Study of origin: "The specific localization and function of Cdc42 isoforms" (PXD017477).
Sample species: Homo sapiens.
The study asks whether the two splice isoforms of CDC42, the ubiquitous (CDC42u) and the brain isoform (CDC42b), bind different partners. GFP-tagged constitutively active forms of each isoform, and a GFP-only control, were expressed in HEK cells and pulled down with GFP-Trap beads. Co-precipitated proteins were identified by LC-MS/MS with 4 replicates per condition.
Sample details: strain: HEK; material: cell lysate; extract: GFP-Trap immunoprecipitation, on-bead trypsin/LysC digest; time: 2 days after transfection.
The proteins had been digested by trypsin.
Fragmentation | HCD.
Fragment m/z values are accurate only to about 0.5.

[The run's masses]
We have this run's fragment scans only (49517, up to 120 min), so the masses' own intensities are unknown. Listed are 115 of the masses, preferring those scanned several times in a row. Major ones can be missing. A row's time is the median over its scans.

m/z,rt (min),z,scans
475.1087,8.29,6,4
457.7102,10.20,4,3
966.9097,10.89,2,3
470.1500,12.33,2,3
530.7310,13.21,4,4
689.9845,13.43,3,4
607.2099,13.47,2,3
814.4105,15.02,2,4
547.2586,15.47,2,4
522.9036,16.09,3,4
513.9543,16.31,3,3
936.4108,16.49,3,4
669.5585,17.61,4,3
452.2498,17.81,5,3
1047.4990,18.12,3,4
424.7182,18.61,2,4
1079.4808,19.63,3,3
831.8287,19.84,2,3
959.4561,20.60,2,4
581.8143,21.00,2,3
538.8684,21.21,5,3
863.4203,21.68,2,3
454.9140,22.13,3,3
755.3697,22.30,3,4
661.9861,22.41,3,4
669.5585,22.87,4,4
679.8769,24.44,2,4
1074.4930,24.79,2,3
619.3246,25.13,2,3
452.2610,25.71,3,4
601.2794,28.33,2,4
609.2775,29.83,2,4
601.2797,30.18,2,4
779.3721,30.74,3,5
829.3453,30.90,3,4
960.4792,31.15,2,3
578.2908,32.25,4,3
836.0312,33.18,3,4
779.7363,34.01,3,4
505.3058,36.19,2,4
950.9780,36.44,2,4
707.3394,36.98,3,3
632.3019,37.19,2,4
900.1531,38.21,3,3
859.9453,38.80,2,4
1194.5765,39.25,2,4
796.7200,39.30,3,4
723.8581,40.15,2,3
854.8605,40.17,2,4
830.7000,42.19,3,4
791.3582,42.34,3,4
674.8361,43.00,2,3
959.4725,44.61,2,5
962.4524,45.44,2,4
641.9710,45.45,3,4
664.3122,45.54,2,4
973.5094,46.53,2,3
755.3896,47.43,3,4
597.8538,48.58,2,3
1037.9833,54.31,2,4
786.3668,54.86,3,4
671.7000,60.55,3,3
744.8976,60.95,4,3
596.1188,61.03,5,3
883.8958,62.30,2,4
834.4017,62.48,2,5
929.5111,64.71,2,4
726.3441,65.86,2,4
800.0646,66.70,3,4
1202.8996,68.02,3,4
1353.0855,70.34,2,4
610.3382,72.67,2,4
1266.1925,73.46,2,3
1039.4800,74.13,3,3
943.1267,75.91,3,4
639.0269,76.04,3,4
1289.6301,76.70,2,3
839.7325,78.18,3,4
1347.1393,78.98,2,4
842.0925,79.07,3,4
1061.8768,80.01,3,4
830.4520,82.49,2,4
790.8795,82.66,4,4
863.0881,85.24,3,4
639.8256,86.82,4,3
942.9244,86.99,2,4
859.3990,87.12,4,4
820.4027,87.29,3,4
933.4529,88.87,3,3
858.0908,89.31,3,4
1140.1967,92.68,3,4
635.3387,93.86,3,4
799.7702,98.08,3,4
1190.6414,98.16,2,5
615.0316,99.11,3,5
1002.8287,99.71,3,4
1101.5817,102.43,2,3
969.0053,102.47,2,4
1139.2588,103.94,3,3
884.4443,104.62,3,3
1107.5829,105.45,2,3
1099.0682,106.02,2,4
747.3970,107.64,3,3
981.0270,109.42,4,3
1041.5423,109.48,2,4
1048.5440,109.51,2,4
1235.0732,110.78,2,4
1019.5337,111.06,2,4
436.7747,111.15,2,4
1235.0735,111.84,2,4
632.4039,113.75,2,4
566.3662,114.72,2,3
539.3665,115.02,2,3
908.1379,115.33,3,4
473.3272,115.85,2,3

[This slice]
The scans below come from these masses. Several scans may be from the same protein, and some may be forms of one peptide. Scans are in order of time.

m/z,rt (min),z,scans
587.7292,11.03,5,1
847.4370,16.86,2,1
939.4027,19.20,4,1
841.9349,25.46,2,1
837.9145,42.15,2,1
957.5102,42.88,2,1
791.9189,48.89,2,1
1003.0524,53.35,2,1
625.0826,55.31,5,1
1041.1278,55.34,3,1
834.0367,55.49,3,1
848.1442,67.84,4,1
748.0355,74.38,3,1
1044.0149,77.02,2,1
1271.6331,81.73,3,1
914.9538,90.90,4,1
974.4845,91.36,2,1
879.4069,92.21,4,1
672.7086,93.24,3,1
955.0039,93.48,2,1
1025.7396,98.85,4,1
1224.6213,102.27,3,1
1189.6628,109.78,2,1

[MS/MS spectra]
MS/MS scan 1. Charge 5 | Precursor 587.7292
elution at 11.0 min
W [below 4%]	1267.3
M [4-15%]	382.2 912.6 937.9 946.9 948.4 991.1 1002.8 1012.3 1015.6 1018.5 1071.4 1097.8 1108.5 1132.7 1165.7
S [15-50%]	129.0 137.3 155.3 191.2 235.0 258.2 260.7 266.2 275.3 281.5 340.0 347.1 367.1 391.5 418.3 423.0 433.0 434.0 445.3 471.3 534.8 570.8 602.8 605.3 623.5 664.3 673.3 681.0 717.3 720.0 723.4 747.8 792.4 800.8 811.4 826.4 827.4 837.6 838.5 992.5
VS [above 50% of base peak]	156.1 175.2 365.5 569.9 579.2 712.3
Matched peaks: none
Assignment: unknown

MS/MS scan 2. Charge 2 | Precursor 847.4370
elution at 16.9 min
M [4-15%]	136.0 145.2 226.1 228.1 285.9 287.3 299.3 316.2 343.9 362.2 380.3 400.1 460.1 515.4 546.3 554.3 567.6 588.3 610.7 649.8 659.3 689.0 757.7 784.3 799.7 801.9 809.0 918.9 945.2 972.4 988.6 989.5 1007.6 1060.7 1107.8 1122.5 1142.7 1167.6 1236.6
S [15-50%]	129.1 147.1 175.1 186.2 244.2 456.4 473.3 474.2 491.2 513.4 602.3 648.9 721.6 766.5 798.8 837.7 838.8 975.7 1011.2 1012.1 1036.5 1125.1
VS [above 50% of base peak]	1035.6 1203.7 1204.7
Matched peaks: y(1) = 147.1 | y(5) = 513.4 | y(7) = 766.5 | y(10) = 1035.6 | y(12) = 1203.7 | b(5) = 491.2 | b(6) = 588.3 | b(7) = 659.3 | y(1)-H2O = 129.1 | y(2)-H2O = 244.2 | b(5)-H2O = 473.3 | b(5)-NH3 = 474.2 | b(11)-H2O = 1007.6 | parent-H2O 2+ = 838.8 | y(10) isotope = 1036.5 | y(12) isotope = 1204.7
Assignment: FGTGQPAPTAPRPPGDK
Confidence: high
From: TAF6-like RNA polymerase II p300/CBP-associated factor-associated factor 65 kDa subunit 6L (TAF6L, Q9Y6J9)

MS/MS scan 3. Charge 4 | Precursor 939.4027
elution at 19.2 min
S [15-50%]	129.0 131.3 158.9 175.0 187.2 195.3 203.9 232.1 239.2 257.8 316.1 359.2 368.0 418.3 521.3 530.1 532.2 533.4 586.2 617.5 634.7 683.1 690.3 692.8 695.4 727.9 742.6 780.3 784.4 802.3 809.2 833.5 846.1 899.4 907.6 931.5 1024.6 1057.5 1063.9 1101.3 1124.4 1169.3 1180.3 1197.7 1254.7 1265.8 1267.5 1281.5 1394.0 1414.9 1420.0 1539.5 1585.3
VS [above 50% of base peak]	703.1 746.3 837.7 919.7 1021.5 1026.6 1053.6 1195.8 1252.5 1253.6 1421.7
Matched peaks: y(5) = 532.2 | y(7) = 690.3 | y(10) = 1021.5 | y(11) = 1124.4 | y(13) = 1252.5 | b(11) 2+ = 530.1 | b(13) 2+ = 617.5 | b(20) 3+ = 692.8 | b(23) 2+ = 1195.8 | y(3)-NH3 = 316.1 | y(8)-NH3 = 802.3 | y(13) isotope = 1253.6
Assignment: NRKEGGGDSSASSPTEEEQEQGEIGACSDEGTAQEGK
Confidence: high
From: MARCKS-related protein (MARCKSL1, P49006)

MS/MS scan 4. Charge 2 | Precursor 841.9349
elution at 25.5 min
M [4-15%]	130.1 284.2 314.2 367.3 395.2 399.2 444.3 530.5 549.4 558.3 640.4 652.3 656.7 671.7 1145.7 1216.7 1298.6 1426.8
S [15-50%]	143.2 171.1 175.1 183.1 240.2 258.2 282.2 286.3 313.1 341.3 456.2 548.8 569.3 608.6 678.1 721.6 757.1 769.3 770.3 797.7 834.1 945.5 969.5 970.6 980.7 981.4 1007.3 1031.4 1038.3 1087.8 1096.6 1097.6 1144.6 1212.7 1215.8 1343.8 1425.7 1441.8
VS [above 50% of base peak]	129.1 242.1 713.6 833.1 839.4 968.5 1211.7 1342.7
Matched peaks: y(1) = 175.1 | y(3) = 399.2 | y(4) = 456.2 | y(5) = 569.3 | y(8) = 839.4 | y(9) = 968.5 | y(10) = 1096.6 | y(11) = 1211.7 | y(12) = 1342.7 | y(12) 2+ = 671.7 | y(13) = 1441.8 | y(13) 2+ = 721.6 | y(14) 2+ = 757.1 | b(2) = 171.1 | b(3) = 242.1 | b(4) = 341.3 | a(2) = 143.2 | a(5) = 444.3 | y(10) 2+ or b(11)-H2O 2+ = 548.8 | parent-H2O 2+ = 833.1 | y(9) isotope = 969.5 | y(10) isotope = 1097.6 | y(11) isotope = 1212.7 | y(12) isotope = 1343.8
Assignment: GIAVMDKEGNVLGHSR
Confidence: very high
From: Sideroflexin-4 (SFXN4, Q6P4A7)

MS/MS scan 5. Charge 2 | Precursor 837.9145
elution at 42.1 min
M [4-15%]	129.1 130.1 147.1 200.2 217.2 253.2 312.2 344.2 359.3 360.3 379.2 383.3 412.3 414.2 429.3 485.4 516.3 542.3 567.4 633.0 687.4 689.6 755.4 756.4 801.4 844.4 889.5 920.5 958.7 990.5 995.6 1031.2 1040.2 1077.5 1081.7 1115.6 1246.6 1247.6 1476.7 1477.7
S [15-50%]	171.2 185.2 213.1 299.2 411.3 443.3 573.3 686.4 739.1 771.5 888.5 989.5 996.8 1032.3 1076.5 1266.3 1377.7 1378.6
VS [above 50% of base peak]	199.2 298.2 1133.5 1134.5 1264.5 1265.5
Matched peaks: y(1) = 147.1 | y(3) = 379.2 | y(4) = 516.3 | y(5) = 573.3 | y(7) = 801.4 | y(8) = 888.5 | y(10) = 1076.5 | y(11) = 1133.5 | y(11) 2+ = 567.4 | y(12) = 1264.5 | y(12) 2+ = 633.0 | y(13) = 1377.7 | y(13) 2+ = 689.6 | y(14) = 1476.7 | y(14) 2+ = 739.1 | b(2) = 199.2 | b(3) = 298.2 | b(4) = 411.3 | b(5) = 542.3 | y(1)-H2O = 129.1 | y(11)-H2O = 1115.6 | y(12)-H2O = 1246.6 | a(2) = 171.2 | a(4) = 383.3 | y(6) or b(7) = 686.4 | y(9) or b(10) = 989.5 | b(4) isotope = 412.3 | y(8) isotope = 889.5 | y(10) isotope = 1077.5 | y(11) isotope = 1134.5 | y(12) isotope = 1265.5 | y(13) isotope = 1378.6
Assignment: VVVLMGSTSDLGHCEK
Confidence: high
From: Bifunctional phosphoribosylaminoimidazole carboxylase/phosphoribosylaminoimidazole succinocarboxamide synthetase (PAICS, P22234)

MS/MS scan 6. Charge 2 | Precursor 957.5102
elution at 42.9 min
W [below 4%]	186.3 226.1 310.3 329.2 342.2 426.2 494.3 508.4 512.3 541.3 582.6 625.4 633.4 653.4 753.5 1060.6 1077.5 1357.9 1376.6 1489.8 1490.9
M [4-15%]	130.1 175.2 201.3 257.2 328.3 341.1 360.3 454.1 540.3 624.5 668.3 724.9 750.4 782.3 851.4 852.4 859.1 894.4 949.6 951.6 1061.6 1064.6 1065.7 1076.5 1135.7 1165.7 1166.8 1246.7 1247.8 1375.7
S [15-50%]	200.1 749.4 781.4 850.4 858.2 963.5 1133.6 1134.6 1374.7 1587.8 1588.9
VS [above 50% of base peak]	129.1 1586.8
Matched peaks: y(1) = 175.2 | y(3) = 360.3 | y(6) = 749.4 | y(7) = 850.4 | y(8) = 963.5 | y(9) = 1076.5 | y(10) = 1133.6 | y(11) = 1246.7 | y(12) = 1374.7 | y(13) = 1489.8 | y(14) = 1586.8 | y(15) 2+ = 858.2 | b(2) = 129.1 | b(3) = 200.1 | b(4) = 328.3 | b(6) = 540.3 | b(7) = 668.3 | b(8) = 781.4 | b(10) = 951.6 | b(11) = 1064.6 | b(12) = 1165.7 | b(4)-H2O = 310.3 | a(6) = 512.3 | a(8) = 753.5 | b(6) isotope = 541.3 | y(6) isotope = 750.4 | b(8) isotope = 782.3 | y(7) isotope = 851.4 | y(9) isotope = 1077.5 | y(10) isotope = 1134.6 | b(12) isotope = 1166.8 | y(11) isotope = 1247.8 | y(12) isotope = 1375.7 | y(14) isotope = 1587.8
Assignment: AGAKPDQIGIITPYEGQR
Confidence: very high
From: Regulator of nonsense transcripts 1 (UPF1, Q92900)

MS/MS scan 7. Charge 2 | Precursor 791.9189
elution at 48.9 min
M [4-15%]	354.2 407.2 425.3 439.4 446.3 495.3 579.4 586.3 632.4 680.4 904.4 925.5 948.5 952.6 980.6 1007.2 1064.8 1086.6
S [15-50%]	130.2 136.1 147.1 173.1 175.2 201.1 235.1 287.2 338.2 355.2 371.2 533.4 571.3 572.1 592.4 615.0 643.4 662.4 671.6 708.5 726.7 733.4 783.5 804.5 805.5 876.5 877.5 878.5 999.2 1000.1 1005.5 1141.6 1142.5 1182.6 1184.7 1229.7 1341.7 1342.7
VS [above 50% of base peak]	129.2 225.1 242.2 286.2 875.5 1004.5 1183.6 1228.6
Matched peaks: y(1) = 175.2 | y(4) = 446.3 | y(6) = 662.4 | y(7) = 733.4 | y(8) = 804.5 | y(9) = 875.5 | y(10) = 1004.5 | y(11) = 1141.6 | y(11) 2+ = 571.3 | y(12) = 1228.6 | y(12) 2+ = 615.0 | y(13) = 1341.7 | y(13) 2+ = 671.6 | b(2) = 242.2 | b(3) = 355.2 | b(5) = 579.4 | b(6) = 708.5 | b(2)-NH3 = 225.1 | b(3)-NH3 = 338.2 | b(4)-NH3 = 425.3 | b(9)-NH3 = 904.4 | a(6) = 680.4 | y(8) isotope = 805.5 | y(9) isotope = 876.5 | y(10) isotope = 1005.5 | y(11) isotope = 1142.5 | y(12) isotope = 1229.7 | y(13) isotope = 1342.7
Assignment: LQISHEAAACITGLR
Confidence: high
From: ATP-dependent RNA helicase A (DHX9, Q08211)

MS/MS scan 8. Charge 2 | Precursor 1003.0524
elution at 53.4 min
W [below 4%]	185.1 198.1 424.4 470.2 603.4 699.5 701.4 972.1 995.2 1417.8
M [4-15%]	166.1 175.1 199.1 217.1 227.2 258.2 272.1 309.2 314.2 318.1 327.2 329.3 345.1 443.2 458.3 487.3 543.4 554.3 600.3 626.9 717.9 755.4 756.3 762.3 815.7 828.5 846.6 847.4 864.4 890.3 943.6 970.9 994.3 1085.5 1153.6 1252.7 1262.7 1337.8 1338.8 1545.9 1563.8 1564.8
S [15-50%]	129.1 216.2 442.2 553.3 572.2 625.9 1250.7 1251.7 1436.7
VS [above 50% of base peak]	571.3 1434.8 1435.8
Matched peaks: y(1) = 175.1 | y(2) = 272.1 | y(4) = 487.3 | y(5) = 600.3 | y(6) = 699.5 | y(7) = 828.5 | y(8) = 943.6 | y(10) = 1153.6 | y(11) = 1250.7 | y(11) 2+ = 625.9 | y(12) = 1337.8 | y(13) = 1434.8 | y(13) 2+ = 717.9 | y(14) = 1563.8 | y(15) 2+ = 846.6 | y(16) 2+ = 890.3 | b(2) = 227.2 | b(3) = 314.2 | b(4) = 442.2 | b(5) = 571.3 | b(7) = 755.4 | y(4)-NH3 = 470.2 | y(13)-NH3 = 1417.8 | y(14)-H2O = 1545.9 | b(4)-H2O = 424.4 | b(5)-H2O = 553.3 | a(2) = 199.1 | a(5) = 543.4 | parent-H2O 2+ = 994.3 | b(4) isotope = 443.2 | b(5) isotope = 572.2 | y(11) isotope = 1251.7 | y(13) isotope = 1435.8 | y(14) isotope = 1564.8
Assignment: LLSKEPSPPIDEVINTPR
Confidence: very high
From: Importin subunit alpha-7 (KPNA6, O60684)

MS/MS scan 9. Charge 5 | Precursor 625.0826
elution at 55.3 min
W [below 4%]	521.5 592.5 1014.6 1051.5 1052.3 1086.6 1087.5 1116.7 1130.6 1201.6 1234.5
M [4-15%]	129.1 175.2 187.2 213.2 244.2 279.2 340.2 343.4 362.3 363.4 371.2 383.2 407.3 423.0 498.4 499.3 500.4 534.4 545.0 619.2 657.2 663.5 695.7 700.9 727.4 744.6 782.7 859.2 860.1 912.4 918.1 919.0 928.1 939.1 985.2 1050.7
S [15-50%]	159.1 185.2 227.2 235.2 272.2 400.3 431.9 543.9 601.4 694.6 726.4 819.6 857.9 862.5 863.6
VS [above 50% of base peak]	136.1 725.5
Matched peaks: y(1) = 175.2 | y(3) = 400.3 | y(4) = 499.3 | y(6) = 725.5 | y(6) 2+ = 363.4 | y(7) = 862.5 | y(7) 2+ = 431.9 | y(9) = 1086.6 | y(9) 2+ = 543.9 | y(10) = 1201.6 | y(10) 2+ = 601.4 | y(15) 2+ = 928.1 | y(15) 3+ = 619.2 | y(16) 2+ = 985.2 | y(16) 3+ = 657.2 | y(17) 2+ = 1050.7 | y(17) 3+ = 700.9 | y(18) 3+ = 744.6 | y(19) 3+ = 782.7 | y(21) 3+ = 863.6 | y(22) 3+ = 918.1 | b(3) = 272.2 | b(4) = 371.2 | b(5) = 534.4 | y(3)-NH3 = 383.2 | a(3) = 244.2 | imm(Y) = 136.1 | y(6) isotope = 726.4
Assignment: TGLVYDQNMMNHCNLWDSHHPEVPQR
Confidence: high
From: Protein deacetylase HDAC6 (HDAC6, Q9UBN7)

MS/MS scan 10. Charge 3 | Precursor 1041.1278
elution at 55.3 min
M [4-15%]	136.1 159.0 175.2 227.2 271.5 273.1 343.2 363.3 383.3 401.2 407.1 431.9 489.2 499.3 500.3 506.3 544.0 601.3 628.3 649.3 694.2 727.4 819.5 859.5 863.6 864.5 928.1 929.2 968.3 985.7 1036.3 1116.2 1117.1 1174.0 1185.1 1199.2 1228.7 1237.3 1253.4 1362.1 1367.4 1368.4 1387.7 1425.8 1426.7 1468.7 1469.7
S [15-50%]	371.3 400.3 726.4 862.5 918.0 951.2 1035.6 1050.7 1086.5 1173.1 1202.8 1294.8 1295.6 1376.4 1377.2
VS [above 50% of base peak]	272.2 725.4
The same neutral mass as scan 9, at another charge and at about the same time. The peaks in common include scan 9's y(7), y(7) 2+, y(9), y(9) 2+, y(10) 2+, y(15) 2+, y(17) 2+ and y(22) 3+.
Matched peaks: y(1) = 175.2 | y(3) = 400.3 | y(4) = 499.3 | y(5) = 628.3 | y(6) = 725.4 | y(6) 2+ = 363.3 | y(7) = 862.5 | y(7) 2+ = 431.9 | y(9) = 1086.5 | y(9) 2+ = 544.0 | y(10) 2+ = 601.3 | y(11) = 1387.7 | y(15) 2+ = 928.1 | y(17) 2+ = 1050.7 | y(18) 2+ = 1116.2 | y(19) 2+ = 1173.1 | y(20) 2+ = 1237.3 | y(21) 2+ = 1294.8 | y(22) 2+ = 1376.4 | y(22) 3+ = 918.0 | y(23) 2+ = 1425.8 | b(3) = 272.2 | b(4) = 371.3 | b(6) = 649.3 | b(20) 2+ = 1199.2 | y(3)-NH3 = 383.3 | a(4) = 343.2 | a(5) = 506.3 | imm(Y) = 136.1 | y(3) isotope = 401.2 | y(6) isotope = 726.4 | y(7) isotope = 863.6
Assignment: TGLVYDQNMMNHCNLWDSHHPEVPQR
Confidence: high
From: Protein deacetylase HDAC6 (HDAC6, Q9UBN7)

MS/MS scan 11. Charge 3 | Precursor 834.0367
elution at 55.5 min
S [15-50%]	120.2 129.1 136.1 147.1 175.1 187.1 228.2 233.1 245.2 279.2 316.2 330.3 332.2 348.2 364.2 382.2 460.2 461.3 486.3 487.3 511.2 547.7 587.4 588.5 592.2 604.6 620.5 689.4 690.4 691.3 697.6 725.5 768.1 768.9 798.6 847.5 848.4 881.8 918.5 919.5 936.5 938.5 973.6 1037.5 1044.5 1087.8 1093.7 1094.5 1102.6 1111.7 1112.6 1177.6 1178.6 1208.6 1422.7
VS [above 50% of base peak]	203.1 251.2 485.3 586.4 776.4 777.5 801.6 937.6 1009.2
Matched peaks: y(1) = 147.1 | y(9) = 936.5 | y(10) = 1037.5 | y(14) 2+ = 768.1 | y(16) 2+ = 881.8 | y(16) 3+ = 588.5 | y(20) 2+ = 1111.7 | b(2) = 279.2 | b(3) = 382.2 | b(4) = 511.2 | y(1)-H2O = 129.1 | y(20)-H2O 2+ = 1102.6 | b(3)-H2O = 364.2 | a(2) = 251.2 | imm(F) = 120.2 | imm(Y) = 136.1
Assignment: FMCEVQVEGYNYTGMGNSTNKK
Confidence: high
From: ATP-dependent RNA helicase A (DHX9, Q08211)

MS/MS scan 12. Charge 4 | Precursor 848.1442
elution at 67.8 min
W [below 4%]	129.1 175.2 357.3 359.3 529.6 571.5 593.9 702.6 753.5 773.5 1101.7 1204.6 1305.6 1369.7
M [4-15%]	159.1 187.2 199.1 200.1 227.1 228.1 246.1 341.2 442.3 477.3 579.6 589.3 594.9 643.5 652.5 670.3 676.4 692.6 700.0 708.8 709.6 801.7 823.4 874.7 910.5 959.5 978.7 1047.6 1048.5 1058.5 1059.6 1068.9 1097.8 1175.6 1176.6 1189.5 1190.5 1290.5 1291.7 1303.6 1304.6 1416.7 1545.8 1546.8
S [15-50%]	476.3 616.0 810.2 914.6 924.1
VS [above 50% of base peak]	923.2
Matched peaks: y(1) = 175.2 | y(4) = 476.3 | y(5) = 589.3 | y(6) = 676.4 | y(7) = 823.4 | y(8) = 910.5 | y(9) = 1047.6 | y(10) = 1175.6 | y(11) = 1290.5 | y(14) 2+ = 810.2 | y(15) 2+ = 874.7 | y(16) 2+ = 923.2 | y(16) 3+ = 616.0 | b(2) = 187.2 | b(8) = 959.5 | b(9) = 1058.5 | b(10) = 1189.5 | b(11) = 1303.6 | b(11) 2+ = 652.5 | b(12) = 1416.7 | b(13) = 1545.8 | b(13) 2+ = 773.5 | y(17)-H2O 2+ = 978.7 | a(2) = 159.1 | y(4) isotope = 477.3 | b(9) isotope = 1059.6 | y(10) isotope = 1176.6 | y(11) isotope = 1291.7 | b(11) isotope = 1304.6
Assignment: VSNTQYHEVMNLEPENTLDQHSFSLPTCR
Confidence: high
From: Centromere/kinetochore protein zw10 homolog (ZW10, O43264)

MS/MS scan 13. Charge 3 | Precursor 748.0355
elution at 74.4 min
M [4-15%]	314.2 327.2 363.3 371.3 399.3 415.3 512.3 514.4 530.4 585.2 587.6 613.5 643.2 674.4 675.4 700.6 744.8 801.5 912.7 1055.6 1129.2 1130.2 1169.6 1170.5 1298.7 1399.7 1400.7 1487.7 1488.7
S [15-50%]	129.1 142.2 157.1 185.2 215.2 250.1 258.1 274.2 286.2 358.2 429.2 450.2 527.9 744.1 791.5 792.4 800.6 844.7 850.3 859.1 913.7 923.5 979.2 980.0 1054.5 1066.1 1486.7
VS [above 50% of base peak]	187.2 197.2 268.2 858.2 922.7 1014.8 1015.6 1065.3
Matched peaks: y(2) = 250.1 | y(3) = 363.3 | y(4) = 450.2 | y(5) = 613.5 | y(9) = 1054.5 | y(10) = 1169.6 | y(10) 2+ = 585.2 | y(11) = 1298.7 | y(12) = 1399.7 | y(12) 2+ = 700.6 | y(13) = 1486.7 | y(13) 2+ = 744.1 | y(14) 2+ = 800.6 | y(15) 2+ = 858.2 | y(16) 2+ = 922.7 | y(17) 2+ = 979.2 | y(18) 2+ = 1014.8 | y(19) 2+ = 1065.3 | b(2) = 215.2 | b(3) = 286.2 | b(4) = 399.3 | b(6) = 643.2 | y(1)-H2O = 129.1 | y(14)-H2O 2+ = 791.5 | y(16)-H2O 2+ = 913.7 | b(2)-H2O = 197.2 | b(3)-H2O = 268.2 | b(11)-H2O = 1170.5 | a(2) = 187.2 | a(3) = 258.1 | a(4) = 371.3 | y(9) isotope = 1055.6 | y(12) isotope = 1400.7 | y(13) isotope = 1487.7
Assignment: ITALEDISTEDGDRLYSLCK
Confidence: high
From: Centromere/kinetochore protein zw10 homolog (ZW10, O43264)

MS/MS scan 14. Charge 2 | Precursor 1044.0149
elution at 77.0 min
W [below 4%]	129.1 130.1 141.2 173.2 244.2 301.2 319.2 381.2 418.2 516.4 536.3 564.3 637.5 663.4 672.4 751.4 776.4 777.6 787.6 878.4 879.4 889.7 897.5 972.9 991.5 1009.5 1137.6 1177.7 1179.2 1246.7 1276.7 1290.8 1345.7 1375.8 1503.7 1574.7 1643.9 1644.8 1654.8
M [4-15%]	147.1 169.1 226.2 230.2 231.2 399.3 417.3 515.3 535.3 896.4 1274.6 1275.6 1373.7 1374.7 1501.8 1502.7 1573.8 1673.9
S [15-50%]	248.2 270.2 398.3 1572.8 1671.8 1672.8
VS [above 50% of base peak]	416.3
Matched peaks: y(1) = 147.1 | y(2) = 248.2 | y(3) = 319.2 | y(4) = 416.3 | y(5) = 515.3 | b(8) = 896.4 | b(9) = 1009.5 | b(10) = 1137.6 | b(11) = 1274.6 | b(12) = 1373.7 | b(13) = 1501.8 | b(14) = 1572.8 | b(15) = 1671.8 | y(1)-H2O = 129.1 | y(1)-NH3 = 130.1 | y(2)-H2O = 230.2 | y(3)-H2O = 301.2 | y(4)-H2O = 398.3 | b(2)-H2O = 141.2 | b(8)-H2O = 878.4 | b(8)-NH3 = 879.4 | b(9)-H2O = 991.5 | b(15)-NH3 = 1654.8 | a(11) = 1246.7 | a(12) = 1345.7 | a(15) = 1643.9 | y(4) isotope = 417.3 | y(5) isotope = 516.4 | b(8) isotope = 897.5 | b(11) isotope = 1275.6 | b(12) isotope = 1374.7 | b(13) isotope = 1502.7 | b(14) isotope = 1573.8 | b(15) isotope = 1672.8
Assignment: SATYCEQLLQHVQAVPATQ
Confidence: high
From: Dynein axonemal assembly factor 5 (DNAAF5, Q86Y56)

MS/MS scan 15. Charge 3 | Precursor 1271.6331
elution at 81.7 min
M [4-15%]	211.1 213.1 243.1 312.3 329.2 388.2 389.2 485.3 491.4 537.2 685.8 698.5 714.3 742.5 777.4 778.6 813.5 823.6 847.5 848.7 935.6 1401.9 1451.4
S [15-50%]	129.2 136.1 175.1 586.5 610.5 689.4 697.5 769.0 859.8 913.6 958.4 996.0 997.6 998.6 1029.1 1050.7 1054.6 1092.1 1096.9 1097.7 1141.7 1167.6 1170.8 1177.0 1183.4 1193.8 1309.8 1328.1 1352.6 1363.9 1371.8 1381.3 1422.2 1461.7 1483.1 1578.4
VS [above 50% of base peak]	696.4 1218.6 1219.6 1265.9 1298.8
Matched peaks: y(1) = 175.1 | y(2) = 312.3 | y(3) 2+ = 213.1 | y(7) = 935.6 | y(10) = 1218.6 | y(12) = 1461.7 | y(17) 2+ = 1050.7 | y(20) 2+ = 1193.8 | b(6) = 696.4 | b(8) = 997.6 | b(11) 2+ = 685.8 | b(12) 2+ = 714.3 | b(13) 2+ = 778.6 | b(20) 2+ = 1177.0 | y(18)-H2O 2+ = 1092.1 | b(20)-H2O 2+ = 1167.6 | b(24)-H2O 2+ = 1381.3 | parent-H2O 3+ = 1265.9 | imm(Y) = 136.1 | b(6) isotope = 697.5 | b(8) isotope = 998.6 | y(10) isotope = 1219.6
Assignment: RVLIVDWDVHHGQGTQFTFDQDPSVLYFSIHR
Confidence: high
From: Protein deacetylase HDAC6 (HDAC6, Q9UBN7)

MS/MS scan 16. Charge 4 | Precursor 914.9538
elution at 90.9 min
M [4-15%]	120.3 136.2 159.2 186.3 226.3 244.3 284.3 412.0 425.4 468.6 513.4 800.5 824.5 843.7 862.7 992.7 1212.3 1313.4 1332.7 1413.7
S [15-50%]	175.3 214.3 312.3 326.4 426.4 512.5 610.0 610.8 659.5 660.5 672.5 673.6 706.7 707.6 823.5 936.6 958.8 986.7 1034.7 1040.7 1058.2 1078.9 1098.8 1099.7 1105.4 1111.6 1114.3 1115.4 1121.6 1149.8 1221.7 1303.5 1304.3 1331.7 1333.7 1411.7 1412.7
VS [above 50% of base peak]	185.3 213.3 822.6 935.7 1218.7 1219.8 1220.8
Against scan 15, this peptide measures about 156.09 Da lighter. Shared peaks include that scan's y(1), y(2), y(7) and y(10). Shifted by that mass, divided by the ion's charge: that scan's b(20) 2+ to 1098.8 (b(19) 2+ here).
Matched peaks: y(1) = 175.3 | y(2) = 312.3 | y(4) = 512.5 | y(5) = 659.5 | y(6) = 822.6 | y(6) 2+ = 412.0 | y(7) = 935.7 | y(7) 2+ = 468.6 | y(8) = 1034.7 | y(9) = 1121.6 | y(10) = 1218.7 | y(10) 2+ = 610.0 | y(11) = 1333.7 | y(14) 2+ = 862.7 | y(16) 2+ = 986.7 | y(28) 3+ = 1111.6 | b(2) = 213.3 | b(3) = 326.4 | b(15) 2+ = 843.7 | b(19) 2+ = 1098.8 | b(17)-H2O 2+ = 958.8 | a(2) = 185.3 | y(3) or b(4) = 425.4 | imm(F) = 120.3 | imm(Y) = 136.2 | imm(W) = 159.2 | y(4) isotope = 513.4 | y(5) isotope = 660.5 | y(6) isotope = 823.5 | y(7) isotope = 936.6
Assignment: VLIVDWDVHHGQGTQFTFDQDPSVLYFSIHR
Confidence: very high
From: Protein deacetylase HDAC6 (HDAC6, Q9UBN7)

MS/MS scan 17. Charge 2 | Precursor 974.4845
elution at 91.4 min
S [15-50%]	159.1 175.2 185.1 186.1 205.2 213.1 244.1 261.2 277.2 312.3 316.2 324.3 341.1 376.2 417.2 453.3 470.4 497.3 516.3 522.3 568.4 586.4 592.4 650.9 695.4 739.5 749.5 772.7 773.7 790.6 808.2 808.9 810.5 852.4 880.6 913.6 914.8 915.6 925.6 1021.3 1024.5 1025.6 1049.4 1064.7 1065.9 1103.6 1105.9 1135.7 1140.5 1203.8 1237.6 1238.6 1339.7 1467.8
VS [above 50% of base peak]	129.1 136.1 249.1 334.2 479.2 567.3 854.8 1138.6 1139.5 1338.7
Matched peaks: y(3) = 376.2 | y(4) = 479.2 | y(5) = 592.4 | y(6) = 739.5 | y(7) = 852.4 | y(9) = 1024.5 | y(10) = 1138.6 | y(11) = 1237.6 | y(12) = 1338.7 | y(13) = 1467.8 | y(14) 2+ = 808.2 | b(2) = 277.2 | b(3) = 334.2 | b(7) = 810.5 | y(1)-H2O = 129.1 | b(3)-H2O = 316.2 | a(2) = 249.1 | a(4) = 453.3 | y(9) isotope = 1025.6 | y(10) isotope = 1139.5 | y(11) isotope = 1238.6 | y(12) isotope = 1339.7
Assignment: YIGFETVNGDIFICTQK
Confidence: high
From: Leucine--tRNA ligase, cytoplasmic (LARS1, Q9P2J5)

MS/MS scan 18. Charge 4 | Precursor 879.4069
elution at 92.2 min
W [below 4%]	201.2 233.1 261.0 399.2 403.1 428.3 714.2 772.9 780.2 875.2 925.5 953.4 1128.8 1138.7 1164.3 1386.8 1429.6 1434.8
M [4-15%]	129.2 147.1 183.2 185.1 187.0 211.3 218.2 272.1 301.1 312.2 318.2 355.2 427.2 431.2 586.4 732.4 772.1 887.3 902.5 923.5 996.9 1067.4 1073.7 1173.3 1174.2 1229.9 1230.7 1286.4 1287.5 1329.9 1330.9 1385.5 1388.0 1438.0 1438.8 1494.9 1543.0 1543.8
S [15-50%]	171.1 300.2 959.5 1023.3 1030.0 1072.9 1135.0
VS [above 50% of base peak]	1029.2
Matched peaks: none
Assignment: not identified

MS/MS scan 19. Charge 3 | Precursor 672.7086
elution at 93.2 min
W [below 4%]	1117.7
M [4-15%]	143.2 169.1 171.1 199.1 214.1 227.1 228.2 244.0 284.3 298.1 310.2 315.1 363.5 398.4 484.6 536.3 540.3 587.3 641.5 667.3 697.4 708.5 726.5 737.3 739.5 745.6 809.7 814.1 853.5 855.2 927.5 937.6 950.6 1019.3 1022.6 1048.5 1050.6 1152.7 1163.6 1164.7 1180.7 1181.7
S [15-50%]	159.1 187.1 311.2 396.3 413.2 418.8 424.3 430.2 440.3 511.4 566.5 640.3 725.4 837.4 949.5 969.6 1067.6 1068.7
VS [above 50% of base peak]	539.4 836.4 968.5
Matched peaks: y(3) = 413.2 | y(5) = 640.3 | y(7) = 836.4 | y(8) = 949.5 | y(9) = 1048.5 | y(10) = 1163.6 | b(4) = 440.3 | b(5) = 539.4 | b(6) = 725.4 | b(6) 2+ = 363.5 | b(7) = 853.5 | b(8) = 968.5 | b(8) 2+ = 484.6 | b(9) = 1067.6 | b(10) = 1180.7 | b(3)-NH3 = 310.2 | b(6)-NH3 = 708.5 | b(9)-NH3 = 1050.6 | a(10) = 1152.7 | y(12) 2+ or y(6) = 739.5 | imm(W) = 159.1 | b(5) isotope = 540.3 | b(6) isotope = 726.5 | y(7) isotope = 837.4 | y(8) isotope = 950.6 | b(8) isotope = 969.6 | b(9) isotope = 1068.7 | y(10) isotope = 1164.7 | b(10) isotope = 1181.7
Assignment: RLGIVWQDVLPVNIYCK
Confidence: high
From: Centromere/kinetochore protein zw10 homolog (ZW10, O43264)

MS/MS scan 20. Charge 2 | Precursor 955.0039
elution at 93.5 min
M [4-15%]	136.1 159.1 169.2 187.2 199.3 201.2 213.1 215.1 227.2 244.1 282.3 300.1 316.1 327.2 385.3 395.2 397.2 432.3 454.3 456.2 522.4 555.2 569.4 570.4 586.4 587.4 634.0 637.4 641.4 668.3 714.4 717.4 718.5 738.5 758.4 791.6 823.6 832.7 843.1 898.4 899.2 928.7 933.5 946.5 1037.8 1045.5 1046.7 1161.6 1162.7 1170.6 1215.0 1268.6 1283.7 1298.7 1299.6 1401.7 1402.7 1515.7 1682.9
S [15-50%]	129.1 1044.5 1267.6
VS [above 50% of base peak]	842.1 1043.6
Matched peaks: y(4) = 432.3 | y(6) = 717.4 | y(8) = 933.5 | y(9) = 1046.7 | y(10) = 1161.6 | y(11) = 1298.7 | y(12) = 1401.7 | y(15) = 1682.9 | y(15) 2+ = 842.1 | y(16) 2+ = 898.4 | b(2) = 227.2 | b(4) = 395.2 | y(3)-NH3 = 316.1 | a(2) = 199.3 | imm(W) = 159.1 | y(6) isotope = 718.5 | y(10) isotope = 1162.7 | y(11) isotope = 1299.6 | y(12) isotope = 1402.7
Assignment: ILPALCHDITDWVVGTR
Confidence: high
From: Dynein axonemal assembly factor 5 (DNAAF5, Q86Y56)

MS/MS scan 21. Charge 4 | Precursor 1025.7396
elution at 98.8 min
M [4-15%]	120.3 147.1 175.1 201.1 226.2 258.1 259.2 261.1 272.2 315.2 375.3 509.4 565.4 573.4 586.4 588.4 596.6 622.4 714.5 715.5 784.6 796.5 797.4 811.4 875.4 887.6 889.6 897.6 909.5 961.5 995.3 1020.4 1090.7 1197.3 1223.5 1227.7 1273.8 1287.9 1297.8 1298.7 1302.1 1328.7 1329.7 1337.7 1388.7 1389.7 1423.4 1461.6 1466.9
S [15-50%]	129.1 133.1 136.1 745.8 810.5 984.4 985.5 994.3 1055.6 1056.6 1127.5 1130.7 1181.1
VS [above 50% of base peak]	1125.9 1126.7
Matched peaks: y(1) = 175.1 | y(4) = 565.4 | y(7) = 810.5 | y(8) = 897.6 | y(9) = 984.4 | y(10) = 1055.6 | y(12) = 1297.8 | y(20) 2+ = 1125.9 | y(29) 3+ = 1126.7 | b(7) = 909.5 | y(2)-NH3 = 272.2 | y(18)-H2O 2+ = 961.5 | b(3)-H2O = 315.2 | imm(F) = 120.3 | imm(Y) = 136.1 | y(7) isotope = 811.4 | y(12) isotope = 1298.7
Assignment: KGFDFQWPQPDKPMFFYVTQGQEEIASSGTSYLNR selected as M+1
Confidence: moderate
Alternatives: KGFDFQWPQ[Deamidated]PDKPMFFYVTQGQEEIASSGTSYLNR (very low)
The 1 Da shift has two readings: isotope or deamidation.
From: Regulator of nonsense transcripts 1 (UPF1, Q92900), if the peptide is right

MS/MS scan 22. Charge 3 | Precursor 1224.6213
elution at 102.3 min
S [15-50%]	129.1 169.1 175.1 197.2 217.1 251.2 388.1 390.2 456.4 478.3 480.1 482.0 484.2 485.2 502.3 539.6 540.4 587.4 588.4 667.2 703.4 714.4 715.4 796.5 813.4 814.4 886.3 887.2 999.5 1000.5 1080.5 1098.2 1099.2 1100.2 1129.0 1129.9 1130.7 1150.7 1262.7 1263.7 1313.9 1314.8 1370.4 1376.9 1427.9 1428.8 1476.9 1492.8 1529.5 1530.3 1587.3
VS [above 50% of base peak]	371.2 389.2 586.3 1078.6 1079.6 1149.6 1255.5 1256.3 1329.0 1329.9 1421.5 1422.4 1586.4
Matched peaks: y(1) = 175.1 | y(9) = 1078.6 | y(10) = 1149.6 | y(11) = 1262.7 | y(22) 2+ = 1255.5 | y(23) 2+ = 1329.0 | y(23) 3+ = 886.3 | y(25) 2+ = 1421.5 | y(30) 3+ = 1129.0 | b(4) = 389.2 | b(5) = 502.3 | b(7) = 703.4 | b(4)-H2O = 371.2 | b(5)-H2O = 484.2 | b(8)-H2O = 813.4 | b(10)-NH3 = 999.5 | b(14)-H2O = 1492.8 | b(4) isotope = 390.2 | y(9) isotope = 1079.6 | y(10) isotope = 1150.7 | y(11) isotope = 1263.7
Assignment: ATDTINSQGQFPSYLETVTKDILAPNLQWHAGR
Confidence: high
From: Dynein axonemal assembly factor 5 (DNAAF5, Q86Y56)

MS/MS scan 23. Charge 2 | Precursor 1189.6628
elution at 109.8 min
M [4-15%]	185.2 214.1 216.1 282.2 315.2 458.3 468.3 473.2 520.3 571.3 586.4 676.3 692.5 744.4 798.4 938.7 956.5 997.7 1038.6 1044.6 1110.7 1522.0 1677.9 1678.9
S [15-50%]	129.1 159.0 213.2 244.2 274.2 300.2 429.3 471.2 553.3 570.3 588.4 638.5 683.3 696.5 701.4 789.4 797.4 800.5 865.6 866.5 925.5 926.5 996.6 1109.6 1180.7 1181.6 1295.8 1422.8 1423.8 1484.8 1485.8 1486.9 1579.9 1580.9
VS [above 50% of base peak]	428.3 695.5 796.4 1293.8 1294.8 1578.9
Matched peaks: y(4) = 428.3 | y(6) = 638.5 | y(7) = 695.5 | y(9) = 865.6 | y(10) = 996.6 | y(11) = 1109.6 | y(13) = 1293.8 | y(14) = 1422.8 | y(15) = 1522.0 | y(16) = 1578.9 | y(17) = 1677.9 | b(2) = 213.2 | b(3) = 300.2 | b(6) = 701.4 | b(7) = 800.5 | b(9) = 956.5 | y(1)-H2O = 129.1 | b(3)-H2O = 282.2 | b(4)-H2O = 468.3 | b(6)-H2O = 683.3 | a(2) = 185.2 | a(4) = 458.3 | parent-H2O 2+ = 1180.7 | imm(W) = 159.0 | y(4) isotope = 429.3 | y(7) isotope = 696.5 | y(10) isotope = 997.7 | y(11) isotope = 1110.7 | y(13) isotope = 1294.8 | y(14) isotope = 1423.8 | y(16) isotope = 1579.9 | y(17) isotope = 1678.9
Assignment: IVSWSQVGVEPSIMGIGPIPAIK
Confidence: very high
From: Acetyl-CoA acetyltransferase, cytosolic (ACAT2, Q9BWD1)

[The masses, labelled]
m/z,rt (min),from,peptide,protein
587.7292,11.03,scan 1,unlabelled,-
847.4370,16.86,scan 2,FGTGQPAPTAPRPPGDK,TAF6L
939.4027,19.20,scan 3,NRKEGGGDSSASSPTEEEQEQGEIGACSDEGTAQEGK,MARCKSL1
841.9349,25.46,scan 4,GIAVMDKEGNVLGHSR,SFXN4
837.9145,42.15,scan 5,VVVLMGSTSDLGHCEK,PAICS
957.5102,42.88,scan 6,AGAKPDQIGIITPYEGQR,UPF1
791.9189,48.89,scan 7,LQISHEAAACITGLR,DHX9
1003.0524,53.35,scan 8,LLSKEPSPPIDEVINTPR,KPNA6
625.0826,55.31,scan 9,TGLVYDQNMMNHCNLWDSHHPEVPQR,HDAC6
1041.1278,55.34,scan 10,TGLVYDQNMMNHCNLWDSHHPEVPQR,HDAC6
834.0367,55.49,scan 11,FMCEVQVEGYNYTGMGNSTNKK,DHX9
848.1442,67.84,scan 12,VSNTQYHEVMNLEPENTLDQHSFSLPTCR,ZW10
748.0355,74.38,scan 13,ITALEDISTEDGDRLYSLCK,ZW10
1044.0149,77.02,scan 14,SATYCEQLLQHVQAVPATQ,DNAAF5
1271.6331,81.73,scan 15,RVLIVDWDVHHGQGTQFTFDQDPSVLYFSIHR,HDAC6
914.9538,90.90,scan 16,VLIVDWDVHHGQGTQFTFDQDPSVLYFSIHR,HDAC6
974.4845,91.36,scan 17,YIGFETVNGDIFICTQK,LARS1
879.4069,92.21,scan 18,unlabelled,-
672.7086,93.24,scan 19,RLGIVWQDVLPVNIYCK,ZW10
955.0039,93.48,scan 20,ILPALCHDITDWVVGTR,DNAAF5
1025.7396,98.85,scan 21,KGFDFQWPQPDKPMFFYVTQGQEEIASSGTSYLNR selected as M+1 (uncertain),"UPF1, if the peptide is right"
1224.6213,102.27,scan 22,ATDTINSQGQFPSYLETVTKDILAPNLQWHAGR,DNAAF5
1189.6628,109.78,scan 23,IVSWSQVGVEPSIMGIGPIPAIK,ACAT2

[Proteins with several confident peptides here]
- Scans 7 and 11: 2 peptides of ATP-dependent RNA helicase A (DHX9, Q08211). These scans cover residues 34-55 and 1090-1104 of its 1270 residues.
- Scans 9, 10, 15 and 16: 3 peptides of Protein deacetylase HDAC6 (HDAC6, Q9UBN7). These scans cover residues 246-277 and 481-506 of its 1215 residues.
- Scans 12, 13 and 19: 3 peptides of Centromere/kinetochore protein zw10 homolog (ZW10, O43264). These scans cover residues 450-478, 635-651 and 668-687 of its 779 residues.
- Scans 14, 20 and 22: 3 peptides of Dynein axonemal assembly factor 5 (DNAAF5, Q86Y56). These scans cover residues 360-376, 636-668 and 837-855 of its 855 residues.